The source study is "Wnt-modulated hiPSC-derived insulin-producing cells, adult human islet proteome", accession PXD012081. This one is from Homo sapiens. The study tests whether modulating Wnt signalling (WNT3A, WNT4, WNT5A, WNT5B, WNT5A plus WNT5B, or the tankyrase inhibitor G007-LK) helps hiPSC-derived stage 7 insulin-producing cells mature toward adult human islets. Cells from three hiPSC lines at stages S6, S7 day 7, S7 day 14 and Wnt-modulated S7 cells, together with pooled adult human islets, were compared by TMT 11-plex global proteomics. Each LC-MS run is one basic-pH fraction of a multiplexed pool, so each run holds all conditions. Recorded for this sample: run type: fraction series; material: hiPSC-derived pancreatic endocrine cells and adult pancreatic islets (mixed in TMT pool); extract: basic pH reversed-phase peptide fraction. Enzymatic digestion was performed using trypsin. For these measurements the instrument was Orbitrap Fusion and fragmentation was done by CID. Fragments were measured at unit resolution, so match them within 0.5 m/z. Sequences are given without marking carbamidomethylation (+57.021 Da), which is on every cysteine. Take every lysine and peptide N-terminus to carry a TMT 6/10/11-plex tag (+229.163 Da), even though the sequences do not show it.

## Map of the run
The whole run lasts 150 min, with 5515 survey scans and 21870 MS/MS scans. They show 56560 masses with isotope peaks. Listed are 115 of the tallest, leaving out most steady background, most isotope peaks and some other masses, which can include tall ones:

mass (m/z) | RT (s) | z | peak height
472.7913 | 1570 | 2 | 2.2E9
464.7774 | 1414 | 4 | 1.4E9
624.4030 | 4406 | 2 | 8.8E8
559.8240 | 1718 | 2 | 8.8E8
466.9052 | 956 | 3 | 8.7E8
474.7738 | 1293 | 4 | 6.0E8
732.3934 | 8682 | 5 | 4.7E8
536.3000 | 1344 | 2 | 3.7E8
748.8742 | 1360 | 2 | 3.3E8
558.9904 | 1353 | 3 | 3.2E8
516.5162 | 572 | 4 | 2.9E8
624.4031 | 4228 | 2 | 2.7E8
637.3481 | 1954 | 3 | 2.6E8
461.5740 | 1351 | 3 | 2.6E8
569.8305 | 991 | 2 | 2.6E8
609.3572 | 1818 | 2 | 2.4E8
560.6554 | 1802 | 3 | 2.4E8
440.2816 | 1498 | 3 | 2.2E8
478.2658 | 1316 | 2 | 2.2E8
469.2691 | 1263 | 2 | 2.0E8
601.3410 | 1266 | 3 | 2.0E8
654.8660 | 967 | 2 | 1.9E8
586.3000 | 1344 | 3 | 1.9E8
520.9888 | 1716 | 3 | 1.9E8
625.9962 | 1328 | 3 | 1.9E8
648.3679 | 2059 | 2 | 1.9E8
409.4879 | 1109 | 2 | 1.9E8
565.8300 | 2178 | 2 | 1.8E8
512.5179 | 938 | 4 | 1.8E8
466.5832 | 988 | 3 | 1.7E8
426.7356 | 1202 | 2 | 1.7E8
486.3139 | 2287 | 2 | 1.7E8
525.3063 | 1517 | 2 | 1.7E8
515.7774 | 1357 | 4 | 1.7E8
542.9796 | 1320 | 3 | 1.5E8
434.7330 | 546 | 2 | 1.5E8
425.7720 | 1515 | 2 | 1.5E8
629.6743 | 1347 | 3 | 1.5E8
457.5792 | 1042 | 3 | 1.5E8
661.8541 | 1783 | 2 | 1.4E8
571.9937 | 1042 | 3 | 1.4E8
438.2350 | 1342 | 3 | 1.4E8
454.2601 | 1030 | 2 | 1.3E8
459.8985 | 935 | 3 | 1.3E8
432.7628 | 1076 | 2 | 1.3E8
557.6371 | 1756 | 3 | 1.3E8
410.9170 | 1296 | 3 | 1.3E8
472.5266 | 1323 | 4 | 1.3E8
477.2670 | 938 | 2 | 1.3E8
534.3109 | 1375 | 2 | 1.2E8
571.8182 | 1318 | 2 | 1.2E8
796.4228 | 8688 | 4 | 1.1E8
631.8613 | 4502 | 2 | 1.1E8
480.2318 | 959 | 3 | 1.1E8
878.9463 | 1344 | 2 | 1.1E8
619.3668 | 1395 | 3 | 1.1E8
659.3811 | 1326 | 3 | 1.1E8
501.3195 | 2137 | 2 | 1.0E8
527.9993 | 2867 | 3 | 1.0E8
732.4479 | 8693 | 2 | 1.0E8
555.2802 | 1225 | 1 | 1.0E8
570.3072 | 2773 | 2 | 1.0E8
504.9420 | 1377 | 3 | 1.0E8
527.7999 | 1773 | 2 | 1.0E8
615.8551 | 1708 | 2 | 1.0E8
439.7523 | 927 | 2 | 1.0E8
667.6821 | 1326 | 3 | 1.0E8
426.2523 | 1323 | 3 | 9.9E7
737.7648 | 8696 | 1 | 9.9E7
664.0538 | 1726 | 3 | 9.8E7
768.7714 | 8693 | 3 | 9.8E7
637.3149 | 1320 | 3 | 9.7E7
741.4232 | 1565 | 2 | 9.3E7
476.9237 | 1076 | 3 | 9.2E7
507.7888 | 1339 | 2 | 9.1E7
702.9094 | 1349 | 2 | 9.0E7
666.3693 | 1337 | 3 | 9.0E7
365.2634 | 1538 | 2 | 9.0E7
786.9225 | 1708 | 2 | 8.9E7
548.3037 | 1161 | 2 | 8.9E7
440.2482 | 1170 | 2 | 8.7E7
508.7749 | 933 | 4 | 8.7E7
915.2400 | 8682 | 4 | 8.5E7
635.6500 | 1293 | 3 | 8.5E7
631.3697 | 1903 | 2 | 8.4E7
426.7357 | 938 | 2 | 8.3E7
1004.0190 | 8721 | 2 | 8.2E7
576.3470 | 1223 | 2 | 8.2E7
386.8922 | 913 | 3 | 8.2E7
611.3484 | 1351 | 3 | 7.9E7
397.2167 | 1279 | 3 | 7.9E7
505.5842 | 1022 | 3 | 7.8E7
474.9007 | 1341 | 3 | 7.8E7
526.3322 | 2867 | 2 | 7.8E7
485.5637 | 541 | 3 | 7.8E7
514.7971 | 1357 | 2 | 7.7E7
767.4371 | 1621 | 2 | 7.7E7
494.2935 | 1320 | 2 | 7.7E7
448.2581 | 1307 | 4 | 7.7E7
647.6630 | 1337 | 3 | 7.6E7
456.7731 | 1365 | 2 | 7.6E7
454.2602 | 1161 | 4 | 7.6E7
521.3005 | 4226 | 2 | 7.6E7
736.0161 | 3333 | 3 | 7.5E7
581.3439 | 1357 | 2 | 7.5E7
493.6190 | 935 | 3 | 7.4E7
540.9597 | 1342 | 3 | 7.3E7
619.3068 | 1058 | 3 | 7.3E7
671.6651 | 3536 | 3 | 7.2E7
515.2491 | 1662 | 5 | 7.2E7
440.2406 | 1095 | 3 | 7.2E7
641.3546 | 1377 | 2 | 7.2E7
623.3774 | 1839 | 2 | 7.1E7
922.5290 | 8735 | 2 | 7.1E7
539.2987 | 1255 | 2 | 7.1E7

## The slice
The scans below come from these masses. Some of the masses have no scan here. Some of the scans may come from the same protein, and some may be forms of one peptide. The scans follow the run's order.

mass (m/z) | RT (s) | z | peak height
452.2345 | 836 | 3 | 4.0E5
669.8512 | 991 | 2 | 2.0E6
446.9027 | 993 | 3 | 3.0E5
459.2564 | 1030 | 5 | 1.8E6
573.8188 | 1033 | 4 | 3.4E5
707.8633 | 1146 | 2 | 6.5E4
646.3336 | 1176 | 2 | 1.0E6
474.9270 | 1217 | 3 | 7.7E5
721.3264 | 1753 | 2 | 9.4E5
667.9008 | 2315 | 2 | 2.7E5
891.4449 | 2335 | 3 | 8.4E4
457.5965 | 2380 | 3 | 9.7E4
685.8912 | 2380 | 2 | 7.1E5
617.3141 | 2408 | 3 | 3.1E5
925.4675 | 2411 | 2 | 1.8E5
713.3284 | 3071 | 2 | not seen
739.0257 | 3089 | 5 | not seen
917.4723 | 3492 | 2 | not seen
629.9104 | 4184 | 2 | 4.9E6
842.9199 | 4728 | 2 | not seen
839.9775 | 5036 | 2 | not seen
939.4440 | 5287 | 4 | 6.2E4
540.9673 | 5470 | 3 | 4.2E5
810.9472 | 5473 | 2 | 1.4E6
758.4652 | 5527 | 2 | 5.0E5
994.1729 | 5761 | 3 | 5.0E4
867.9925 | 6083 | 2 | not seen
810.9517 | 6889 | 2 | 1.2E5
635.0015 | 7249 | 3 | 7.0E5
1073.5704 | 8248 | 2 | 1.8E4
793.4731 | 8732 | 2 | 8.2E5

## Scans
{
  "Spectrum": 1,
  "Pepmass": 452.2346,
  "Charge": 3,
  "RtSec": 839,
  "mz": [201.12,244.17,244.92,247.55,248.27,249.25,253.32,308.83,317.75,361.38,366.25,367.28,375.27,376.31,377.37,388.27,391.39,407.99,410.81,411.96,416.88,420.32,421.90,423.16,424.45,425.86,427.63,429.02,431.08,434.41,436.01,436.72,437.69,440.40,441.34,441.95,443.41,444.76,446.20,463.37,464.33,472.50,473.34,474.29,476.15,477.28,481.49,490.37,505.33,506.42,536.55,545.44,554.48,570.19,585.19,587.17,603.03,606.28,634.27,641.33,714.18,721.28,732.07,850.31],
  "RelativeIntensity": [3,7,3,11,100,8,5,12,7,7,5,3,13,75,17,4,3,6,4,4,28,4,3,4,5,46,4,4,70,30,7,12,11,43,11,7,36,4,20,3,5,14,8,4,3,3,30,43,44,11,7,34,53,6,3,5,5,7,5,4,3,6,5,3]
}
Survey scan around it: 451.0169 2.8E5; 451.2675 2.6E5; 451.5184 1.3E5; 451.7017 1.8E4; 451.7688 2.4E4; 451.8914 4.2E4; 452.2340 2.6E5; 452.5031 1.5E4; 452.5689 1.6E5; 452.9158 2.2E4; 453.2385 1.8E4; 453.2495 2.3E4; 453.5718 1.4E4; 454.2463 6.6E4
Peptide call: EM[Oxidation]TNEEK [moderate, 75%]; alternatively SQM[Oxidation]EEEK [very low, 10%]
Protein: DNA topoisomerase 1 (TOP1, P11387), if the peptide is right
Peak labels (first sequence):
- y1, 376.31
- y2, 505.33
- b6^2, 490.37
- b6-18^2, 481.49
- b5-18^2 or y5-17^2, 416.88
- y1 M+1, 377.37
- b4, 721.28
- y3, 634.27
- b5, 850.31

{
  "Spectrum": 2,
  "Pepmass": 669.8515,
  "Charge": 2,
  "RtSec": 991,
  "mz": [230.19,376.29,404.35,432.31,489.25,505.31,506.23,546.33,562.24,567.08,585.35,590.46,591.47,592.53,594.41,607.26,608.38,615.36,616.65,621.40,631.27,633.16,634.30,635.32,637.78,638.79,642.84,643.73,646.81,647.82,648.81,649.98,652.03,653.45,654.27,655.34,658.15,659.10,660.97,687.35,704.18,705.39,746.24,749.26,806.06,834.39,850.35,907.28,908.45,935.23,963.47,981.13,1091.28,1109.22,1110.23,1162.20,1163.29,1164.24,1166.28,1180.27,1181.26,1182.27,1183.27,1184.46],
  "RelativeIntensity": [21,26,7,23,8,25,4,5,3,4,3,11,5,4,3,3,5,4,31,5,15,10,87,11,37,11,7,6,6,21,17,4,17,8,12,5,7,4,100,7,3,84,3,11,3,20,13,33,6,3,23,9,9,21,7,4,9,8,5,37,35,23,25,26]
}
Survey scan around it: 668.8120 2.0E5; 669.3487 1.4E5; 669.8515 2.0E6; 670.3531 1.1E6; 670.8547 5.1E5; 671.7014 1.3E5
Peptide call: EMTNEEK [high, 85%]
Protein: DNA topoisomerase 1 (TOP1, P11387)
Peak labels:
- prec-18^2, 660.97
- y3, 634.30
- b4, 705.39
- y1, 376.29
- y2, 505.31
- b6, 963.47
- b5, 834.39
- y3 M+1, 635.32
- b4-18, 687.35
- y2 M+1, 506.23

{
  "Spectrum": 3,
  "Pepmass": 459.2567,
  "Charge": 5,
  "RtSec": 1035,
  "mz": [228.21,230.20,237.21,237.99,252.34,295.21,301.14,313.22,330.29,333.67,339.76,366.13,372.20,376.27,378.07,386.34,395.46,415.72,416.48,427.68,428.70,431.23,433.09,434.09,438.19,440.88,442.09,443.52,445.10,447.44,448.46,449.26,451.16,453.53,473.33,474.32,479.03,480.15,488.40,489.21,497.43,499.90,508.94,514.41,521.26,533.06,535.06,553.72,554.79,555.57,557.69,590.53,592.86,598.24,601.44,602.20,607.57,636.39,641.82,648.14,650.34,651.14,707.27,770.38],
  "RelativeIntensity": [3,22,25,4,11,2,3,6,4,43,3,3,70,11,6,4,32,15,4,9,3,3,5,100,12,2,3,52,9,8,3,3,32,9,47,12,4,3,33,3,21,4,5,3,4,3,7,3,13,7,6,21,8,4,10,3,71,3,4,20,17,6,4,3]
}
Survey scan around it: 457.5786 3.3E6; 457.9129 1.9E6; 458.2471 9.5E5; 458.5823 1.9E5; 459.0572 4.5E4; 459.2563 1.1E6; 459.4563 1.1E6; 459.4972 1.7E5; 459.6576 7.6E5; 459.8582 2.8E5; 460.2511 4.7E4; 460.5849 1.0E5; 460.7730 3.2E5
Peptide call: RPRDEDDADYKPK [very high, 99%]
Protein: DNA topoisomerase 1 (TOP1, P11387)
Peak labels:
- b9^3, 434.09
- b11^3, 607.57
- b7^3, 372.20
- y2, 473.33
- b6^3, 333.67
- b10^3, 488.40
- y2^2, 237.21
- y4^2, 497.43
- y6^2, 590.53
- y7^2, 648.14
- b9^2, 650.34
- y3^2, 415.72
- y5^2, 554.79
- y2 M+1, 474.32
- y1, 376.27
- b1, 386.34

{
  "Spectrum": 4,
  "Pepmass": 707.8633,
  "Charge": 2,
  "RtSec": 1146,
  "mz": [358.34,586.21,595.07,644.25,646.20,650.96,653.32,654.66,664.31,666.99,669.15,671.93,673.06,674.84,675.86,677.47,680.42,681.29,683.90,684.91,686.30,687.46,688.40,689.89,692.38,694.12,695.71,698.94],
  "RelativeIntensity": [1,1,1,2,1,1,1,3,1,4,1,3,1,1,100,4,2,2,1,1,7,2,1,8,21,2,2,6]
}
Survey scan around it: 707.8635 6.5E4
Peptide call: QVEM[Oxidation]SYGTVR [high, 90%]
Protein: Glutamate receptor ionotropic, delta-1 (GRID1, Q9ULK0)
Peak labels:
- prec-18^2, 698.94

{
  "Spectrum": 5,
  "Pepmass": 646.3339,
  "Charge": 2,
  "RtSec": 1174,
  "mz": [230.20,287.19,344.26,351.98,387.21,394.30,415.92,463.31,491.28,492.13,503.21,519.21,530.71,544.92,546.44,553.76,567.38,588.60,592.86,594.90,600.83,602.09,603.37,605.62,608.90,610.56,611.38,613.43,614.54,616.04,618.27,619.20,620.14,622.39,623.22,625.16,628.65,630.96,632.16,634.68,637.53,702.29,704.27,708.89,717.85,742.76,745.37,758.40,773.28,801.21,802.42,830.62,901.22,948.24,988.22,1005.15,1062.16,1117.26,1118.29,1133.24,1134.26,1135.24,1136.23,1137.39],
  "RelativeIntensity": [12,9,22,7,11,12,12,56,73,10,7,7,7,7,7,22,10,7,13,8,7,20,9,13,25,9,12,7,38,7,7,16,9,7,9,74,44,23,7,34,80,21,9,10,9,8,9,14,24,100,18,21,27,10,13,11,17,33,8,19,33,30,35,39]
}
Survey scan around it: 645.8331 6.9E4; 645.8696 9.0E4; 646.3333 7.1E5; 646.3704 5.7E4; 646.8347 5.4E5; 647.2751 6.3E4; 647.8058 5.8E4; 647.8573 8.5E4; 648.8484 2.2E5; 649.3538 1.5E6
Peptide call: GGFPGGAGASER [very high, 99%]
Protein: Frizzled-1 (FZD1, Q9UP38)
Peak labels:
- y9, 801.21
- prec-18^2, 637.53
- b3, 491.28
- a3, 463.31
- b11, 1117.26
- b9, 901.22
- b7, 773.28
- b2, 344.26
- b6, 702.29
- b10 or y11-17, 988.22
- y11, 1005.15
- y10, 948.24
- b3 M+1, 492.13
- b1, 287.19
- y8, 704.27
- b11 M+1, 1118.29
- y11^2, 503.21
- y5, 519.21

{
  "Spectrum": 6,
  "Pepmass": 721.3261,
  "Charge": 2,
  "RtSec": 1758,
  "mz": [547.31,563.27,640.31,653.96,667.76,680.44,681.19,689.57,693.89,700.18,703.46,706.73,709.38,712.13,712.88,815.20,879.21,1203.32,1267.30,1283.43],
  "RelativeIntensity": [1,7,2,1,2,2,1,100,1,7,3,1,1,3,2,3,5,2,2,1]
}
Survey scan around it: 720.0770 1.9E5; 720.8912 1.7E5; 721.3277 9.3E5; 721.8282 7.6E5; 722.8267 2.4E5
Peptide call: M[Oxidation]NCLDCLDR [high, 90%]
Protein: Synaptojanin-2 (SYNJ2, O15056)
Peak labels:
- y4, 563.27
- b5, 879.21
- prec-18^2, 712.13
- b8, 1267.30

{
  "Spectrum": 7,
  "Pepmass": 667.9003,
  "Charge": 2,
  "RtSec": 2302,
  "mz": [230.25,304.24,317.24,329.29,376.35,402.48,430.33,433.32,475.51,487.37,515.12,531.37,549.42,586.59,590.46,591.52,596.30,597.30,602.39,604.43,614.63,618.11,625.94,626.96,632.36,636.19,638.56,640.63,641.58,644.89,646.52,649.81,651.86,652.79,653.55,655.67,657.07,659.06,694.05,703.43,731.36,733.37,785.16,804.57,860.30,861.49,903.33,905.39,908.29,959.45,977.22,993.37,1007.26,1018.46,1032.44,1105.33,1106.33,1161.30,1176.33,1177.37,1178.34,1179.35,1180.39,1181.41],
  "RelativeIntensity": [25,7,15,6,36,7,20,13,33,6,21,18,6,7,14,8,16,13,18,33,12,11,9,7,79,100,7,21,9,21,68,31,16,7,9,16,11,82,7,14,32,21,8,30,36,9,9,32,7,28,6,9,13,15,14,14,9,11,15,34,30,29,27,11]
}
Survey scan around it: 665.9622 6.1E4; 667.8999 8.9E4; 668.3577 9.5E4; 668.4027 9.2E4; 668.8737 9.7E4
Peptide call: SLTAEEVK [very high, 99%]
Protein: ATPase family AAA domain-containing protein 2 (ATAD2, Q6PL18)
Peak labels:
- prec-18^2, 659.06
- y1, 376.35
- b6, 860.30
- y2, 475.51
- y3, 604.43
- y6, 905.39
- b5, 731.36
- y5, 804.57
- b7, 959.45
- y4, 733.37
- b2, 430.33
- b4, 602.39
- b3, 531.37
- b1, 317.24
- y7, 1018.46
- b6 M+1, 861.49
- y3-18, 586.59
- a2, 402.48

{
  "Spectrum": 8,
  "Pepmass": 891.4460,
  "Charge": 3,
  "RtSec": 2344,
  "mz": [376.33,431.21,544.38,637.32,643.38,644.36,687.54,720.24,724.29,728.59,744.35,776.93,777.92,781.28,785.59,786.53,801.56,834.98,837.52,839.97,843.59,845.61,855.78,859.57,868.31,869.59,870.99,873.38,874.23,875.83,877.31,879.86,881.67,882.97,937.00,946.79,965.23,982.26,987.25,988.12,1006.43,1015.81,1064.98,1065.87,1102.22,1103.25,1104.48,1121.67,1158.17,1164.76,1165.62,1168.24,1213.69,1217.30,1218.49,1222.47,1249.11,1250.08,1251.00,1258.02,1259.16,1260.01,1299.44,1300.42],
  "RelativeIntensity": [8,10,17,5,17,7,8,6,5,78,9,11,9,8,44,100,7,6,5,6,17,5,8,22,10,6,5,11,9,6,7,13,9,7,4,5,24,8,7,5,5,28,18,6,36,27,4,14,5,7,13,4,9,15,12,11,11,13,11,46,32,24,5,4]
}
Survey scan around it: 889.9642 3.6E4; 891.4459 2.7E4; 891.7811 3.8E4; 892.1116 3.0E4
Peptide call: NSLVTGGEDDRMSVNSGSSSSK [very high, 99%]
Protein: Cohesin subunit SA-1 (STAG1, Q8WVM7)
Peak labels:
- y12^2, 728.59
- y13^2, 785.59
- b9, 1102.22
- y18^2, 1015.81
- b9 M+1, 1103.25
- y17^2 or y8-17, 965.23
- y19^2, 1064.98
- b4, 643.38
- y14^2, 843.59
- b3, 544.38
- b10, 1217.30
- y20^2, 1121.67
- b10 M+1, 1218.49
- y13-18^2 or y21^3, 776.93
- b2, 431.21
- y7, 868.31
- b5, 744.35
- y8, 982.26
- y1, 376.33
- b11^2, 687.54
- y6, 781.28
- b8, 987.25
- b4 M+1, 644.36
- y5, 724.29
- y4, 637.32
- b8 M+1, 988.12
- y11, 1299.44
- y18-18^2, 1006.43
- y11 M+1, 1300.42

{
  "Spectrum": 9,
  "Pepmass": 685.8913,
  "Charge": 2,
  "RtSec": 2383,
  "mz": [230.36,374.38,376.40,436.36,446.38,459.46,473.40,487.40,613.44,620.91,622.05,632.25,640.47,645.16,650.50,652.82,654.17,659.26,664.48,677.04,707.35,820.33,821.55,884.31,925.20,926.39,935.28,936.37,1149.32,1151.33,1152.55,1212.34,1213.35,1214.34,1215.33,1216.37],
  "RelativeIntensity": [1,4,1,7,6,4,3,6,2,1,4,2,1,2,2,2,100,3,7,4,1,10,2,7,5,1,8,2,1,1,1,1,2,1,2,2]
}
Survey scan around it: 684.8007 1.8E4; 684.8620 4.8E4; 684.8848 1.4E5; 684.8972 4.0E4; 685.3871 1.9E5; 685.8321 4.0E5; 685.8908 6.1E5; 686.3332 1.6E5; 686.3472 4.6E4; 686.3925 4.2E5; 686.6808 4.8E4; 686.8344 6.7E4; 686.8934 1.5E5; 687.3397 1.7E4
Peptide call: GSIPTYM[Oxidation]K [high, 90%]
Protein: Serine/threonine-protein kinase 38-like (STK38L, Q9Y2H1)
Peak labels:
- a6, 820.33
- y5, 884.31
- b3, 487.40
- a3, 459.46
- prec-18^2, 677.04
- b2, 374.38

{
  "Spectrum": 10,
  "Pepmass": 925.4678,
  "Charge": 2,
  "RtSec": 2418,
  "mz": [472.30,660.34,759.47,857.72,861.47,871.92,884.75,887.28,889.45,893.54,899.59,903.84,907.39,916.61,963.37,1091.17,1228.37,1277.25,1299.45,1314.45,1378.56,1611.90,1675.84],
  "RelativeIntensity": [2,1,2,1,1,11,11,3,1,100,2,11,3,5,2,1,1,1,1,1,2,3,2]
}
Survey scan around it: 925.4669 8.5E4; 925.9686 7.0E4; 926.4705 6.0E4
Peptide call: LETSVQGGGGLAM[Oxidation]NDR [high, 90%]
Protein: Inner nuclear membrane protein Man1 (LEMD3, Q9Y2U8)
Peak labels:
- b6, 887.28
- b15, 1675.84
- b2, 472.30
- b5, 759.47
- b4, 660.34

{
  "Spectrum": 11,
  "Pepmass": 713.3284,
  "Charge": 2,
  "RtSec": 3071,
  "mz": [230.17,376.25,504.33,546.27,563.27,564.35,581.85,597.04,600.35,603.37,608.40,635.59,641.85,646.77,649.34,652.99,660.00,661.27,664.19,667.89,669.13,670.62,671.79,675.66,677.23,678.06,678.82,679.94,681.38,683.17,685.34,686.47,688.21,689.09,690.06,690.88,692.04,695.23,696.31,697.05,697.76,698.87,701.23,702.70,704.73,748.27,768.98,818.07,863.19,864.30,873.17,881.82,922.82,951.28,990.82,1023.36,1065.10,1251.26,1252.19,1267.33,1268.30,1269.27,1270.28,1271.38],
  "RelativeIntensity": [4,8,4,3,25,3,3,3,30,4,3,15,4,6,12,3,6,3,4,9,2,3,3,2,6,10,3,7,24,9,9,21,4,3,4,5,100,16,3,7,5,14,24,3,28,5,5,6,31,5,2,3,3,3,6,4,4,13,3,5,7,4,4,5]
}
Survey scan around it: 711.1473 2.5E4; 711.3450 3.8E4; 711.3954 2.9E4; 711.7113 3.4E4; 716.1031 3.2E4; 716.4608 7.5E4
Compared with scan 6, this peptide measures about 16.00 Da lighter. Recurring here: scan 6's y4. Shifted by that mass: that scan's b5 to 863.19, b8 to 1251.26.
Peptide call: MNCLDCLDR [very high, 99%]
Protein: Synaptojanin-2 (SYNJ2, O15056)
Peak labels:
- b5, 863.19
- y4, 563.27
- b8, 1251.26
- y5, 678.06
- b5 M+1, 864.30
- b4, 748.27
- b6, 1023.36
- b8 M+1, 1252.19
- y7, 951.28
- y4 M+1, 564.35

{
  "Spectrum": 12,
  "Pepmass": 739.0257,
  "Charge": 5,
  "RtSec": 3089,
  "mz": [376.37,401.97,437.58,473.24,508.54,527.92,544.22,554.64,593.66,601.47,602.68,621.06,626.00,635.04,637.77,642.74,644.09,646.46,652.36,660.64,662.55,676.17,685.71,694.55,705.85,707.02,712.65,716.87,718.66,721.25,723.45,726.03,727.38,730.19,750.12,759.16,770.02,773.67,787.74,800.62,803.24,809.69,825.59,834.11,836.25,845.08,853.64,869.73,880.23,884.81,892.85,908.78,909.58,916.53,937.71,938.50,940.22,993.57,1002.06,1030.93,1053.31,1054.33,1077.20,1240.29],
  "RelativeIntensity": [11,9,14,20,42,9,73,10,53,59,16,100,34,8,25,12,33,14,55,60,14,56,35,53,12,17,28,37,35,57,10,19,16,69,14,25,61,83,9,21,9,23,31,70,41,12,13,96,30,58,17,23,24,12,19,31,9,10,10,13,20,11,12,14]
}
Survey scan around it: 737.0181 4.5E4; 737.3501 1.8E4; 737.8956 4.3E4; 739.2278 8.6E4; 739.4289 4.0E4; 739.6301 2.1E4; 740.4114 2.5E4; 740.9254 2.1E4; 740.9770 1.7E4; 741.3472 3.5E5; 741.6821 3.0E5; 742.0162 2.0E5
Peptide call: KSGAAAAAVTTETAQHAQGAKPQVQPQK [very high, 99%]
Protein: Ferrochelatase, mitochondrial (FECH, P22830)
Peak labels:
- y11^2, 834.11
- y10^2, 770.02
- y3, 601.47
- b16^3, 652.36
- b9^2, 593.66
- b11^2, 694.55
- b7^2, 508.54
- y19^3 or b14-18^2, 836.25
- b18^3, 718.66
- b10^2, 644.09
- y6-18 or y13^2, 938.50
- b21^3, 880.23
- b12^2, 759.16
- b13^2, 809.69
- y16^3, 726.03
- b5^2, 437.58
- a2, 646.46
- b18^2, 1077.20
- a6 or y22^3, 916.53
- b14^2, 845.08
- y1, 376.37
- y14^2, 1002.06
- b4^2, 401.97

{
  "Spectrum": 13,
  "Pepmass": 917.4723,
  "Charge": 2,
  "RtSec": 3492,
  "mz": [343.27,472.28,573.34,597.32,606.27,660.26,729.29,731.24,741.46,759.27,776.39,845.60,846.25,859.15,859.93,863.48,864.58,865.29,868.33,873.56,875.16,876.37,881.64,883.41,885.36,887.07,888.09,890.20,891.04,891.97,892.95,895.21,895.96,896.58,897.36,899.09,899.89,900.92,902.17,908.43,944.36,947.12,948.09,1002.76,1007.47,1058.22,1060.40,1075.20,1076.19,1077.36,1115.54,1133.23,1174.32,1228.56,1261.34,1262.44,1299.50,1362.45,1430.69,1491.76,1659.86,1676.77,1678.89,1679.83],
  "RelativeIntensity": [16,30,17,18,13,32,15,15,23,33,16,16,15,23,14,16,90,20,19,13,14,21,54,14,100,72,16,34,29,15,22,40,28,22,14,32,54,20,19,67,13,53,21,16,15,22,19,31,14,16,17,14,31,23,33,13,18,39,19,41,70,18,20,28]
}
Compared with scan 10, this peptide measures about 15.99 Da lighter. Recurring here: scan 10's b2, b4, b5 and b6. Moved by the same mass: scan 10's b15 to 1659.86.
Peptide call: LETSVQGGGGLAMNDR [very high, 99%]
Protein: Inner nuclear membrane protein Man1 (LEMD3, Q9Y2U8)
Peak labels:
- b6, 887.07
- b15, 1659.86
- prec-18^2, 908.43
- y10, 947.12
- y15, 1491.76
- y14, 1362.45
- y9, 890.20
- y13, 1261.34
- b5, 759.27
- b4, 660.26
- y11, 1075.20
- y12, 1174.32
- b2, 472.28
- b11, 1228.56
- b9 or y11-17, 1058.22
- y10 M+1, 948.09
- b13, 1430.69
- b12, 1299.50
- b3, 573.34
- b10, 1115.54
- y7, 776.39
- b6 M+1, 888.09
- b1, 343.27
- a5, 731.24
- y11 M+1, 1076.19
- y13 M+1, 1262.44
- y5, 606.27
- b7, 944.36

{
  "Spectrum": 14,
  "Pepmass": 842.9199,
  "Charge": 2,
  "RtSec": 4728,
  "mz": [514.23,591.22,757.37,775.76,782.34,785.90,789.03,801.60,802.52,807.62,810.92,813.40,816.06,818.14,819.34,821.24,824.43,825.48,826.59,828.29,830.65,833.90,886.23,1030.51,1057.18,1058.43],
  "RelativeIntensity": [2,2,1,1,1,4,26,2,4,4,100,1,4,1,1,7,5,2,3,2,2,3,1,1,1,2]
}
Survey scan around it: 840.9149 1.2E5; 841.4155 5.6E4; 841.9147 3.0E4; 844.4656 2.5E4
Peptide call: SCNPNLM[Oxidation]SFITR [low, 60%]
Protein: Serine incorporator 3 (SERINC3, Q13530), if the peptide is right
Peak labels:
- b5, 802.52
- prec-18^2, 833.90

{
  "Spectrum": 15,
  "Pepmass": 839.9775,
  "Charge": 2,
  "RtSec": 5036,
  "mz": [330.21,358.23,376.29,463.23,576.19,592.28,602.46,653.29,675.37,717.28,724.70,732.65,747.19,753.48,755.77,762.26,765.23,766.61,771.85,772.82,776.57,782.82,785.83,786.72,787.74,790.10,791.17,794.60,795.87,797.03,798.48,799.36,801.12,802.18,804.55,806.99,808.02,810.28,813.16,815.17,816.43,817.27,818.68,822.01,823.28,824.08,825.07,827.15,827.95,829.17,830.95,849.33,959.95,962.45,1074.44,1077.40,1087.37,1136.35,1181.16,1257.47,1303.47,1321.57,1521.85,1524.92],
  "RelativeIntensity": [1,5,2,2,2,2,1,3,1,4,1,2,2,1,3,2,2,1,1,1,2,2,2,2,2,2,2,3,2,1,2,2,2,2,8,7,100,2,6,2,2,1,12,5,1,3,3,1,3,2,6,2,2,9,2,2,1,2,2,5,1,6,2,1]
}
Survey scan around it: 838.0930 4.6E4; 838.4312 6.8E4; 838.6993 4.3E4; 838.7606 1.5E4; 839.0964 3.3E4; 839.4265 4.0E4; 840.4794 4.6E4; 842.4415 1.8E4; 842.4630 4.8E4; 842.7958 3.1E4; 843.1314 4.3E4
Peptide call: QPM[Oxidation]DLSSVISK [very high, 99%]
Protein: ATPase family AAA domain-containing protein 2 (ATAD2, Q6PL18)
Peak labels:
- y7, 962.45
- prec-18^2, 830.95
- b5-17, 813.16
- y10, 1321.57
- b4, 717.28
- y3, 576.19
- y8, 1077.40

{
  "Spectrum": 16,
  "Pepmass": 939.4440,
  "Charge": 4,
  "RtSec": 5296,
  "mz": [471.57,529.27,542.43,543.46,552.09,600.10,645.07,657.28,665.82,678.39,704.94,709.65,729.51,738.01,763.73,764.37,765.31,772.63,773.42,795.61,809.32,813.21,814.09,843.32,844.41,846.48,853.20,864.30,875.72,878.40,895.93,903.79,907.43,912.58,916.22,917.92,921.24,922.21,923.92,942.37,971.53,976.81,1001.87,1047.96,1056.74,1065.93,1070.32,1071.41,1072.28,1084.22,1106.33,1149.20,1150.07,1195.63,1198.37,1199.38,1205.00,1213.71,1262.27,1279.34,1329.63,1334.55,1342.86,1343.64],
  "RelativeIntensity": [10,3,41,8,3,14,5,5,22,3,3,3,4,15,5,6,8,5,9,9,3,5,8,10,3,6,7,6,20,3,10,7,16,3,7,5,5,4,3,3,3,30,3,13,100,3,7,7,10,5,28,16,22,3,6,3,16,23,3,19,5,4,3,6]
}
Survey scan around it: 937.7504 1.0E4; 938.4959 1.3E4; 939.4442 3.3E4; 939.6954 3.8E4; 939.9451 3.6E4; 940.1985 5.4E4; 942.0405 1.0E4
Peptide call: QLAP[Oxidation]GMVQQMQSVCSDCN[Deamidated]GEGEVINEKDR [low, 45%]; alternatively QLAPGM[Oxidation]VQQMQSVCSDCN[Deamidated]GEGEVINEKDR [low, 45%]
Protein: DnaJ homolog subfamily A member 2 (DNAJA2, O60884)
Peak labels (first sequence):
- y16^2, 1056.74
- b3, 542.43
- y15^2, 976.81
- y17^2, 1106.33
- y19^2 or y8-18, 1213.71
- y13^2, 875.72
- y20^2, 1279.34
- y17^3 or y11^2, 738.01
- b9^2, 600.10
- b2, 471.57
- y26^3, 1072.28
- b6, 843.32
- y21^3, 895.93
- y12^2, 795.61
- b3 M+1, 543.46
- b10, 1329.63
- b6 M+1, 844.41

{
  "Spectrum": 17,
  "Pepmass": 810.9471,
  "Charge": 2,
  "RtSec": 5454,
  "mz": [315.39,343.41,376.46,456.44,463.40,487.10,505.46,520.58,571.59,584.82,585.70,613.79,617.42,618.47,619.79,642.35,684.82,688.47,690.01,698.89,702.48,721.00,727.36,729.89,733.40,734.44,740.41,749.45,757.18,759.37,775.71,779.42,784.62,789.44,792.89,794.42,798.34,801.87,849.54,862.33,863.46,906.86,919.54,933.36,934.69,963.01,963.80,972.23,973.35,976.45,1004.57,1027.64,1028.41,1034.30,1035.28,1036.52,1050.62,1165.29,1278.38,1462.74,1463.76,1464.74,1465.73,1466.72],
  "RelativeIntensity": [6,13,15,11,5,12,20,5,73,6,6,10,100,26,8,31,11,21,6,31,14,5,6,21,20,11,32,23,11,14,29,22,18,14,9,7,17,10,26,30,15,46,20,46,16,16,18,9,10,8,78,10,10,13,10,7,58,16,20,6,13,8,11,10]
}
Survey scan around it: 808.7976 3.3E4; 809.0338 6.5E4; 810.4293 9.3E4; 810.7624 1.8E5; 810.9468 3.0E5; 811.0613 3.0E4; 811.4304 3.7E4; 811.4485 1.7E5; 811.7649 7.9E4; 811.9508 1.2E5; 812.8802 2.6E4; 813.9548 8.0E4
Peptide call: ILDMCAAPGSK [very high, 99%]
Protein: RNA cytosine C(5)-methyltransferase NSUN2 (NSUN2, Q08J23)
Peak labels:
- y4, 617.42
- b7, 1004.57
- b3, 571.59
- y8, 1050.62
- b6, 933.36
- b5, 862.33
- y4 M+1, 618.47
- y5, 688.47
- y7, 919.54
- y1, 376.46
- b5 M+1, 863.46
- b4, 702.48
- y6, 759.37
- b1, 343.41
- b2, 456.44
- prec-18^2, 801.87
- a7, 976.45
- a1, 315.39
- y3, 520.58
- y2, 463.40

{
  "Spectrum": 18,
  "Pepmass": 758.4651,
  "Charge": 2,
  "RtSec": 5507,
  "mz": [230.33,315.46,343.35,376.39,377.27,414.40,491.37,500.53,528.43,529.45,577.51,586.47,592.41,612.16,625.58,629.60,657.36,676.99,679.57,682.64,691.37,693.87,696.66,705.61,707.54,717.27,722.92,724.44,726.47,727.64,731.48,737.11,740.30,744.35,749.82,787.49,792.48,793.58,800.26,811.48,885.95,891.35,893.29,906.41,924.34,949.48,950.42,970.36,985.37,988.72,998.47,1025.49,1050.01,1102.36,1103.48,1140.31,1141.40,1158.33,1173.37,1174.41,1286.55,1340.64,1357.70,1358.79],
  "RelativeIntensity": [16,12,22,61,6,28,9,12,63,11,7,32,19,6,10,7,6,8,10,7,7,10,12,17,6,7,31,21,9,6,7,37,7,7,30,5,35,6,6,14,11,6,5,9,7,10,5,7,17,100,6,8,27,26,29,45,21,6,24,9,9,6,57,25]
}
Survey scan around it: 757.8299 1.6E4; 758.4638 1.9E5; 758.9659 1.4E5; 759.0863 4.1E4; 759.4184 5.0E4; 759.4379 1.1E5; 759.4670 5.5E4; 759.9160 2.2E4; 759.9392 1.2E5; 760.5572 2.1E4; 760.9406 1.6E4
Peptide call: LANPVSLTDK [high, 90%]
Protein: Chymotrypsin-like elastase family member 2B (CELA2B, P08218) (or a close relative)
Peak labels:
- y7, 988.72
- b3, 528.43
- y1, 376.39
- y5, 792.48
- prec-18^2, 749.82
- b2, 414.40
- b1, 343.35
- b5, 724.44
- y3, 592.41
- y4, 705.61
- b6, 811.48
- a1, 315.46
- a3, 500.53
- b3 M+1, 529.45
- b4, 625.58
- y2, 491.37
- b8, 1025.49
- y1 M+1, 377.27
- b5-17, 707.54

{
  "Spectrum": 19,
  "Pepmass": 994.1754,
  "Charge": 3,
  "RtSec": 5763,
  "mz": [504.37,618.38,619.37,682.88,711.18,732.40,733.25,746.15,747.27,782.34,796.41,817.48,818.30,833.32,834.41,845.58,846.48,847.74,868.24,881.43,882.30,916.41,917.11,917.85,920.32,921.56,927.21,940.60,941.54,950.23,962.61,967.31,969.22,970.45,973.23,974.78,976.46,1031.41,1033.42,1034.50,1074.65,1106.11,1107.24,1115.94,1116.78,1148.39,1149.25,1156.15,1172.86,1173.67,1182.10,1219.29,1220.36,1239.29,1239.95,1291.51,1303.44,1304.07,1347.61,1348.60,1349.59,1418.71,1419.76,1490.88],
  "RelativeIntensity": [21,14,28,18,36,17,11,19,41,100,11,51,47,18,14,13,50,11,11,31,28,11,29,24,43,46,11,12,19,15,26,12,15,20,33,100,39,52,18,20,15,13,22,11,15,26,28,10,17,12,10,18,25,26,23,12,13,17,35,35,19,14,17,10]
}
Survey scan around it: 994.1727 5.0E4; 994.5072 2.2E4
Peptide call: TEYFAQHEQGAAAGAADISTLDQK [very high, 99%]
Protein: HAUS augmin-like complex subunit 7 (HAUS7, Q99871)
Peak labels:
- b12^2, 782.34
- b17^2, 974.78
- b18^2, 1031.41
- b13^2, 817.48
- y6, 920.32
- b10^2, 711.18
- y11 M+1, 1348.60
- y11, 1347.61
- b15^2, 881.43
- b16^2, 917.11
- y3, 619.37
- y8, 1148.39
- b22^2, 1239.29
- y2, 504.37
- b11^2, 746.15
- y5, 833.32
- y7, 1033.42
- y4, 732.40
- b6, 969.22
- b19^2, 1074.65
- y12, 1418.71
- b8^2, 618.38
- y20^2, 1106.11
- b23^2, 1303.44
- b20-18^2, 1115.94

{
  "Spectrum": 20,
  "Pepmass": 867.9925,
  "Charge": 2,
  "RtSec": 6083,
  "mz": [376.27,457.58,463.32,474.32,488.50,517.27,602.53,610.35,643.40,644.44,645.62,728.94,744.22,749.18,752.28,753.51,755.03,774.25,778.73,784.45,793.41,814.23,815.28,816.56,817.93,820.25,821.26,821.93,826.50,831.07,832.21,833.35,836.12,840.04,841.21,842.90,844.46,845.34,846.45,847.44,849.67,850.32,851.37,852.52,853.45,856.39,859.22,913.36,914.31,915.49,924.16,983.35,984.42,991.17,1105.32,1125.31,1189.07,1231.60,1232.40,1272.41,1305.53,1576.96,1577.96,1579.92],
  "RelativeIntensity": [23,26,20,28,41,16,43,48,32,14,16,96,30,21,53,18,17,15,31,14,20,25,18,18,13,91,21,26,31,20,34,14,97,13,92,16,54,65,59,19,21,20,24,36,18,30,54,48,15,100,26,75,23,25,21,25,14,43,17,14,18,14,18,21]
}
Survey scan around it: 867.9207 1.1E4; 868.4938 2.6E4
Peptide call: AESLNGNPLFSK [very high, 99%]
Protein: Ferrochelatase, mitochondrial (FECH, P22830)
Peak labels:
- b7, 915.49
- y5, 820.25
- prec-18^2, 859.22
- y3, 610.35
- b5, 744.22
- y1, 376.27
- y5 M+1, 821.26
- y8, 1105.32
- y2, 463.32
- y10, 1305.53
- b3, 517.27
- b10, 1272.41
- b6-17, 784.45

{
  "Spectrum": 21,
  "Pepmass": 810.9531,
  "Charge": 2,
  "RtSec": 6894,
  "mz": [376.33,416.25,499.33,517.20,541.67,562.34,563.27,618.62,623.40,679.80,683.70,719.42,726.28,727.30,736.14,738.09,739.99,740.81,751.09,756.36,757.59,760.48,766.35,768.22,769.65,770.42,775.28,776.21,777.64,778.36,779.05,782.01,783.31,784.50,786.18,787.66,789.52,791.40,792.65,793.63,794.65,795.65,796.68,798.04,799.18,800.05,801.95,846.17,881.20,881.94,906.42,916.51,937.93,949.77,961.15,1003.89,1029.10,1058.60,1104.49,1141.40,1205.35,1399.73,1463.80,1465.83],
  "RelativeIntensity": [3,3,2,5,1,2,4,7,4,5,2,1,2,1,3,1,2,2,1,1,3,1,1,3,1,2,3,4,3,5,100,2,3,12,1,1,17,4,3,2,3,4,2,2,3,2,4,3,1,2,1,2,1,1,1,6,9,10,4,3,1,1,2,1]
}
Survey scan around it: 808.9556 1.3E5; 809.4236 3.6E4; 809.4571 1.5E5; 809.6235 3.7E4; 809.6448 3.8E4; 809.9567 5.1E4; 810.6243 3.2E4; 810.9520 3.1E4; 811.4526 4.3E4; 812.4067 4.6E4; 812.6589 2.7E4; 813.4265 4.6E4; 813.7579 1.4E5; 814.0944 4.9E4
Peptide call: WM[Oxidation]PGITQWK [high, 90%]
Protein: RNA cytosine C(5)-methyltransferase NSUN2 (NSUN2, Q08J23)
Peak labels:
- y7, 1058.60
- prec-18^2, 801.95
- y4, 791.40
- b2, 563.27
- b1, 416.25
- y1, 376.33

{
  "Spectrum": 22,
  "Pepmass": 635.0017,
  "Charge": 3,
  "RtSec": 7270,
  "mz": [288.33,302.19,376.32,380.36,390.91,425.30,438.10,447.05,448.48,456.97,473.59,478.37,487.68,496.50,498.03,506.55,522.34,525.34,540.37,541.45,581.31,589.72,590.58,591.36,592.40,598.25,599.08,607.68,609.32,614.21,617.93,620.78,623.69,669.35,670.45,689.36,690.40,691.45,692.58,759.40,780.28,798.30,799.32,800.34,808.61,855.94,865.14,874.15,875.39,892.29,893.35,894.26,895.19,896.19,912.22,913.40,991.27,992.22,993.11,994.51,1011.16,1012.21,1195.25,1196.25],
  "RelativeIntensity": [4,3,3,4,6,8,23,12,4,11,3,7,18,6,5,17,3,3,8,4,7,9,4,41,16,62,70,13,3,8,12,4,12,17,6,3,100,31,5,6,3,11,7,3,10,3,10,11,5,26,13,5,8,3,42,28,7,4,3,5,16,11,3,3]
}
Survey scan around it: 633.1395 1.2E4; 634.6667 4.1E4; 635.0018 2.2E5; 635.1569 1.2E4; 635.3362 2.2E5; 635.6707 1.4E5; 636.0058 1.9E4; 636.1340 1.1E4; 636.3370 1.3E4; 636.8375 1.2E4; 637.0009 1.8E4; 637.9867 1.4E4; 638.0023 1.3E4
Peptide call: unassigned

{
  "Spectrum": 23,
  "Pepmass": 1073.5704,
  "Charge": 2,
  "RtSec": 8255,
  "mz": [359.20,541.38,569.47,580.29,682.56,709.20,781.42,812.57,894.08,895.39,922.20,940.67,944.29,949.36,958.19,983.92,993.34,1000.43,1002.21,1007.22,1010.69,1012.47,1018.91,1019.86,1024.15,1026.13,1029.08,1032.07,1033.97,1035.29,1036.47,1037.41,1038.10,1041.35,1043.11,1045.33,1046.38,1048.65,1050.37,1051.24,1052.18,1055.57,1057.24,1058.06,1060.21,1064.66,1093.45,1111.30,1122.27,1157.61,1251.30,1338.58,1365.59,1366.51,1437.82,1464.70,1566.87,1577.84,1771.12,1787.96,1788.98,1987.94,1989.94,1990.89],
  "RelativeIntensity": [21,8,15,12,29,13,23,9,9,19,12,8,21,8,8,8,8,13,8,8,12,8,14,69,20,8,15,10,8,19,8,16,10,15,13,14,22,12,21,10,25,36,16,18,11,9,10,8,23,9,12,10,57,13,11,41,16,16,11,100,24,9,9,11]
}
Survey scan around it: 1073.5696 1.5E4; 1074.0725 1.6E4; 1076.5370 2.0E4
Peptide call: EPLLVNESLNVENSGFR [very high, 99%]
Protein: Biorientation of chromosomes in cell division protein 1-like 1 (BOD1L1, Q8NFC6)
Peak labels:
- y16, 1787.96
- y12, 1365.59
- y13, 1464.70
- b4, 682.56
- y16 M+1, 1788.98
- b5, 781.42
- b1, 359.20
- b6, 895.39
- y9, 1035.29
- y14, 1577.84
- b12, 1566.87
- b3, 569.47
- y12 M+1, 1366.51
- y6, 709.20
- y5, 580.29
- y8, 922.20
- b11, 1437.82
- b8-18, 1093.45
- b10, 1338.58
- prec-18^2, 1064.66
- y9 M+1, 1036.47
- a3, 541.38

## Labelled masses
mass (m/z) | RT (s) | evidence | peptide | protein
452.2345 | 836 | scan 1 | EM[Oxidation]TNEEK (uncertain) | TOP1, if the peptide is right
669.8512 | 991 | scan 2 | EMTNEEK | TOP1
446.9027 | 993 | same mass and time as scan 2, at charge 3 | EMTNEEK | TOP1
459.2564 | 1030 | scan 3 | RPRDEDDADYKPK | TOP1
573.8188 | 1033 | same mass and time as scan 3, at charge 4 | RPRDEDDADYKPK | TOP1
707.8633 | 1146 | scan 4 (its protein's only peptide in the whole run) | QVEM[Oxidation]SYGTVR | GRID1 (rests on one peptide)
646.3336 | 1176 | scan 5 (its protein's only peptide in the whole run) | GGFPGGAGASER | FZD1 (rests on one peptide)
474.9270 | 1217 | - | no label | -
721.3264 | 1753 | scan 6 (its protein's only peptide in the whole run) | M[Oxidation]NCLDCLDR | SYNJ2 (rests on one peptide)
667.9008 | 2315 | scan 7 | SLTAEEVK | ATAD2
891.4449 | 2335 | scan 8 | NSLVTGGEDDRMSVNSGSSSSK | STAG1
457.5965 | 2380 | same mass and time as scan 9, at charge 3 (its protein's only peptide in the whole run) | GSIPTYM[Oxidation]K | STK38L (rests on one peptide)
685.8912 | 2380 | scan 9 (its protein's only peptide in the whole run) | GSIPTYM[Oxidation]K | STK38L (rests on one peptide)
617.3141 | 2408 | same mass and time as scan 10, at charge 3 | LETSVQGGGGLAM[Oxidation]NDR | LEMD3
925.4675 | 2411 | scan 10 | LETSVQGGGGLAM[Oxidation]NDR | LEMD3
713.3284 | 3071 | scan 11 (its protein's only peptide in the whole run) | MNCLDCLDR | SYNJ2 (rests on one peptide)
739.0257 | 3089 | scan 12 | KSGAAAAAVTTETAQHAQGAKPQVQPQK | FECH
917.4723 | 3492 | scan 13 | LETSVQGGGGLAMNDR | LEMD3
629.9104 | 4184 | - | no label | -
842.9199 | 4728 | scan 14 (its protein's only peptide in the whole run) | SCNPNLM[Oxidation]SFITR (uncertain) | SERINC3, if the peptide is right (rests on one peptide)
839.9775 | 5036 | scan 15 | QPM[Oxidation]DLSSVISK | ATAD2
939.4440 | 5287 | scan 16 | QLAP[Oxidation]GMVQQMQSVCSDCN[Deamidated]GEGEVINEKDR (site uncertain) | DNAJA2
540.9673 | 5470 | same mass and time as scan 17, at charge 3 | ILDMCAAPGSK | NSUN2
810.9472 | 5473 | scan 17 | ILDMCAAPGSK | NSUN2
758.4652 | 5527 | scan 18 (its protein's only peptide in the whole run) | LANPVSLTDK | CELA2B (or a close relative) (rests on one peptide)
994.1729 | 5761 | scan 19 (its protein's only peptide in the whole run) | TEYFAQHEQGAAAGAADISTLDQK | HAUS7 (rests on one peptide)
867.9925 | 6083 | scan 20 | AESLNGNPLFSK | FECH
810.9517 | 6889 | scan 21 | WM[Oxidation]PGITQWK | NSUN2
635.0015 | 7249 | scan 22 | no label | -
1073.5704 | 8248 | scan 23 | EPLLVNESLNVENSGFR | BOD1L1
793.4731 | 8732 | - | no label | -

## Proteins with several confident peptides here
- Scans 2 and 3: 2 peptides of DNA topoisomerase 1 (TOP1, P11387). These scans cover residues 138-150 and 285-291 of its 765 residues. Scan 1 may belong here too.
- Scans 7 and 15: 2 peptides of ATPase family AAA domain-containing protein 2 (ATAD2, Q6PL18). These scans cover residues 969-976 and 1027-1037 of its 1390 residues.
- Scans 12 and 20: 2 peptides of Ferrochelatase, mitochondrial (FECH, P22830). These scans cover residues 37-64 and 368-379 of its 423 residues.
- Scans 17 and 21: 2 peptides of RNA cytosine C(5)-methyltransferase NSUN2 (NSUN2, Q08J23). These scans cover residues 180-190 and 357-365 of its 767 residues.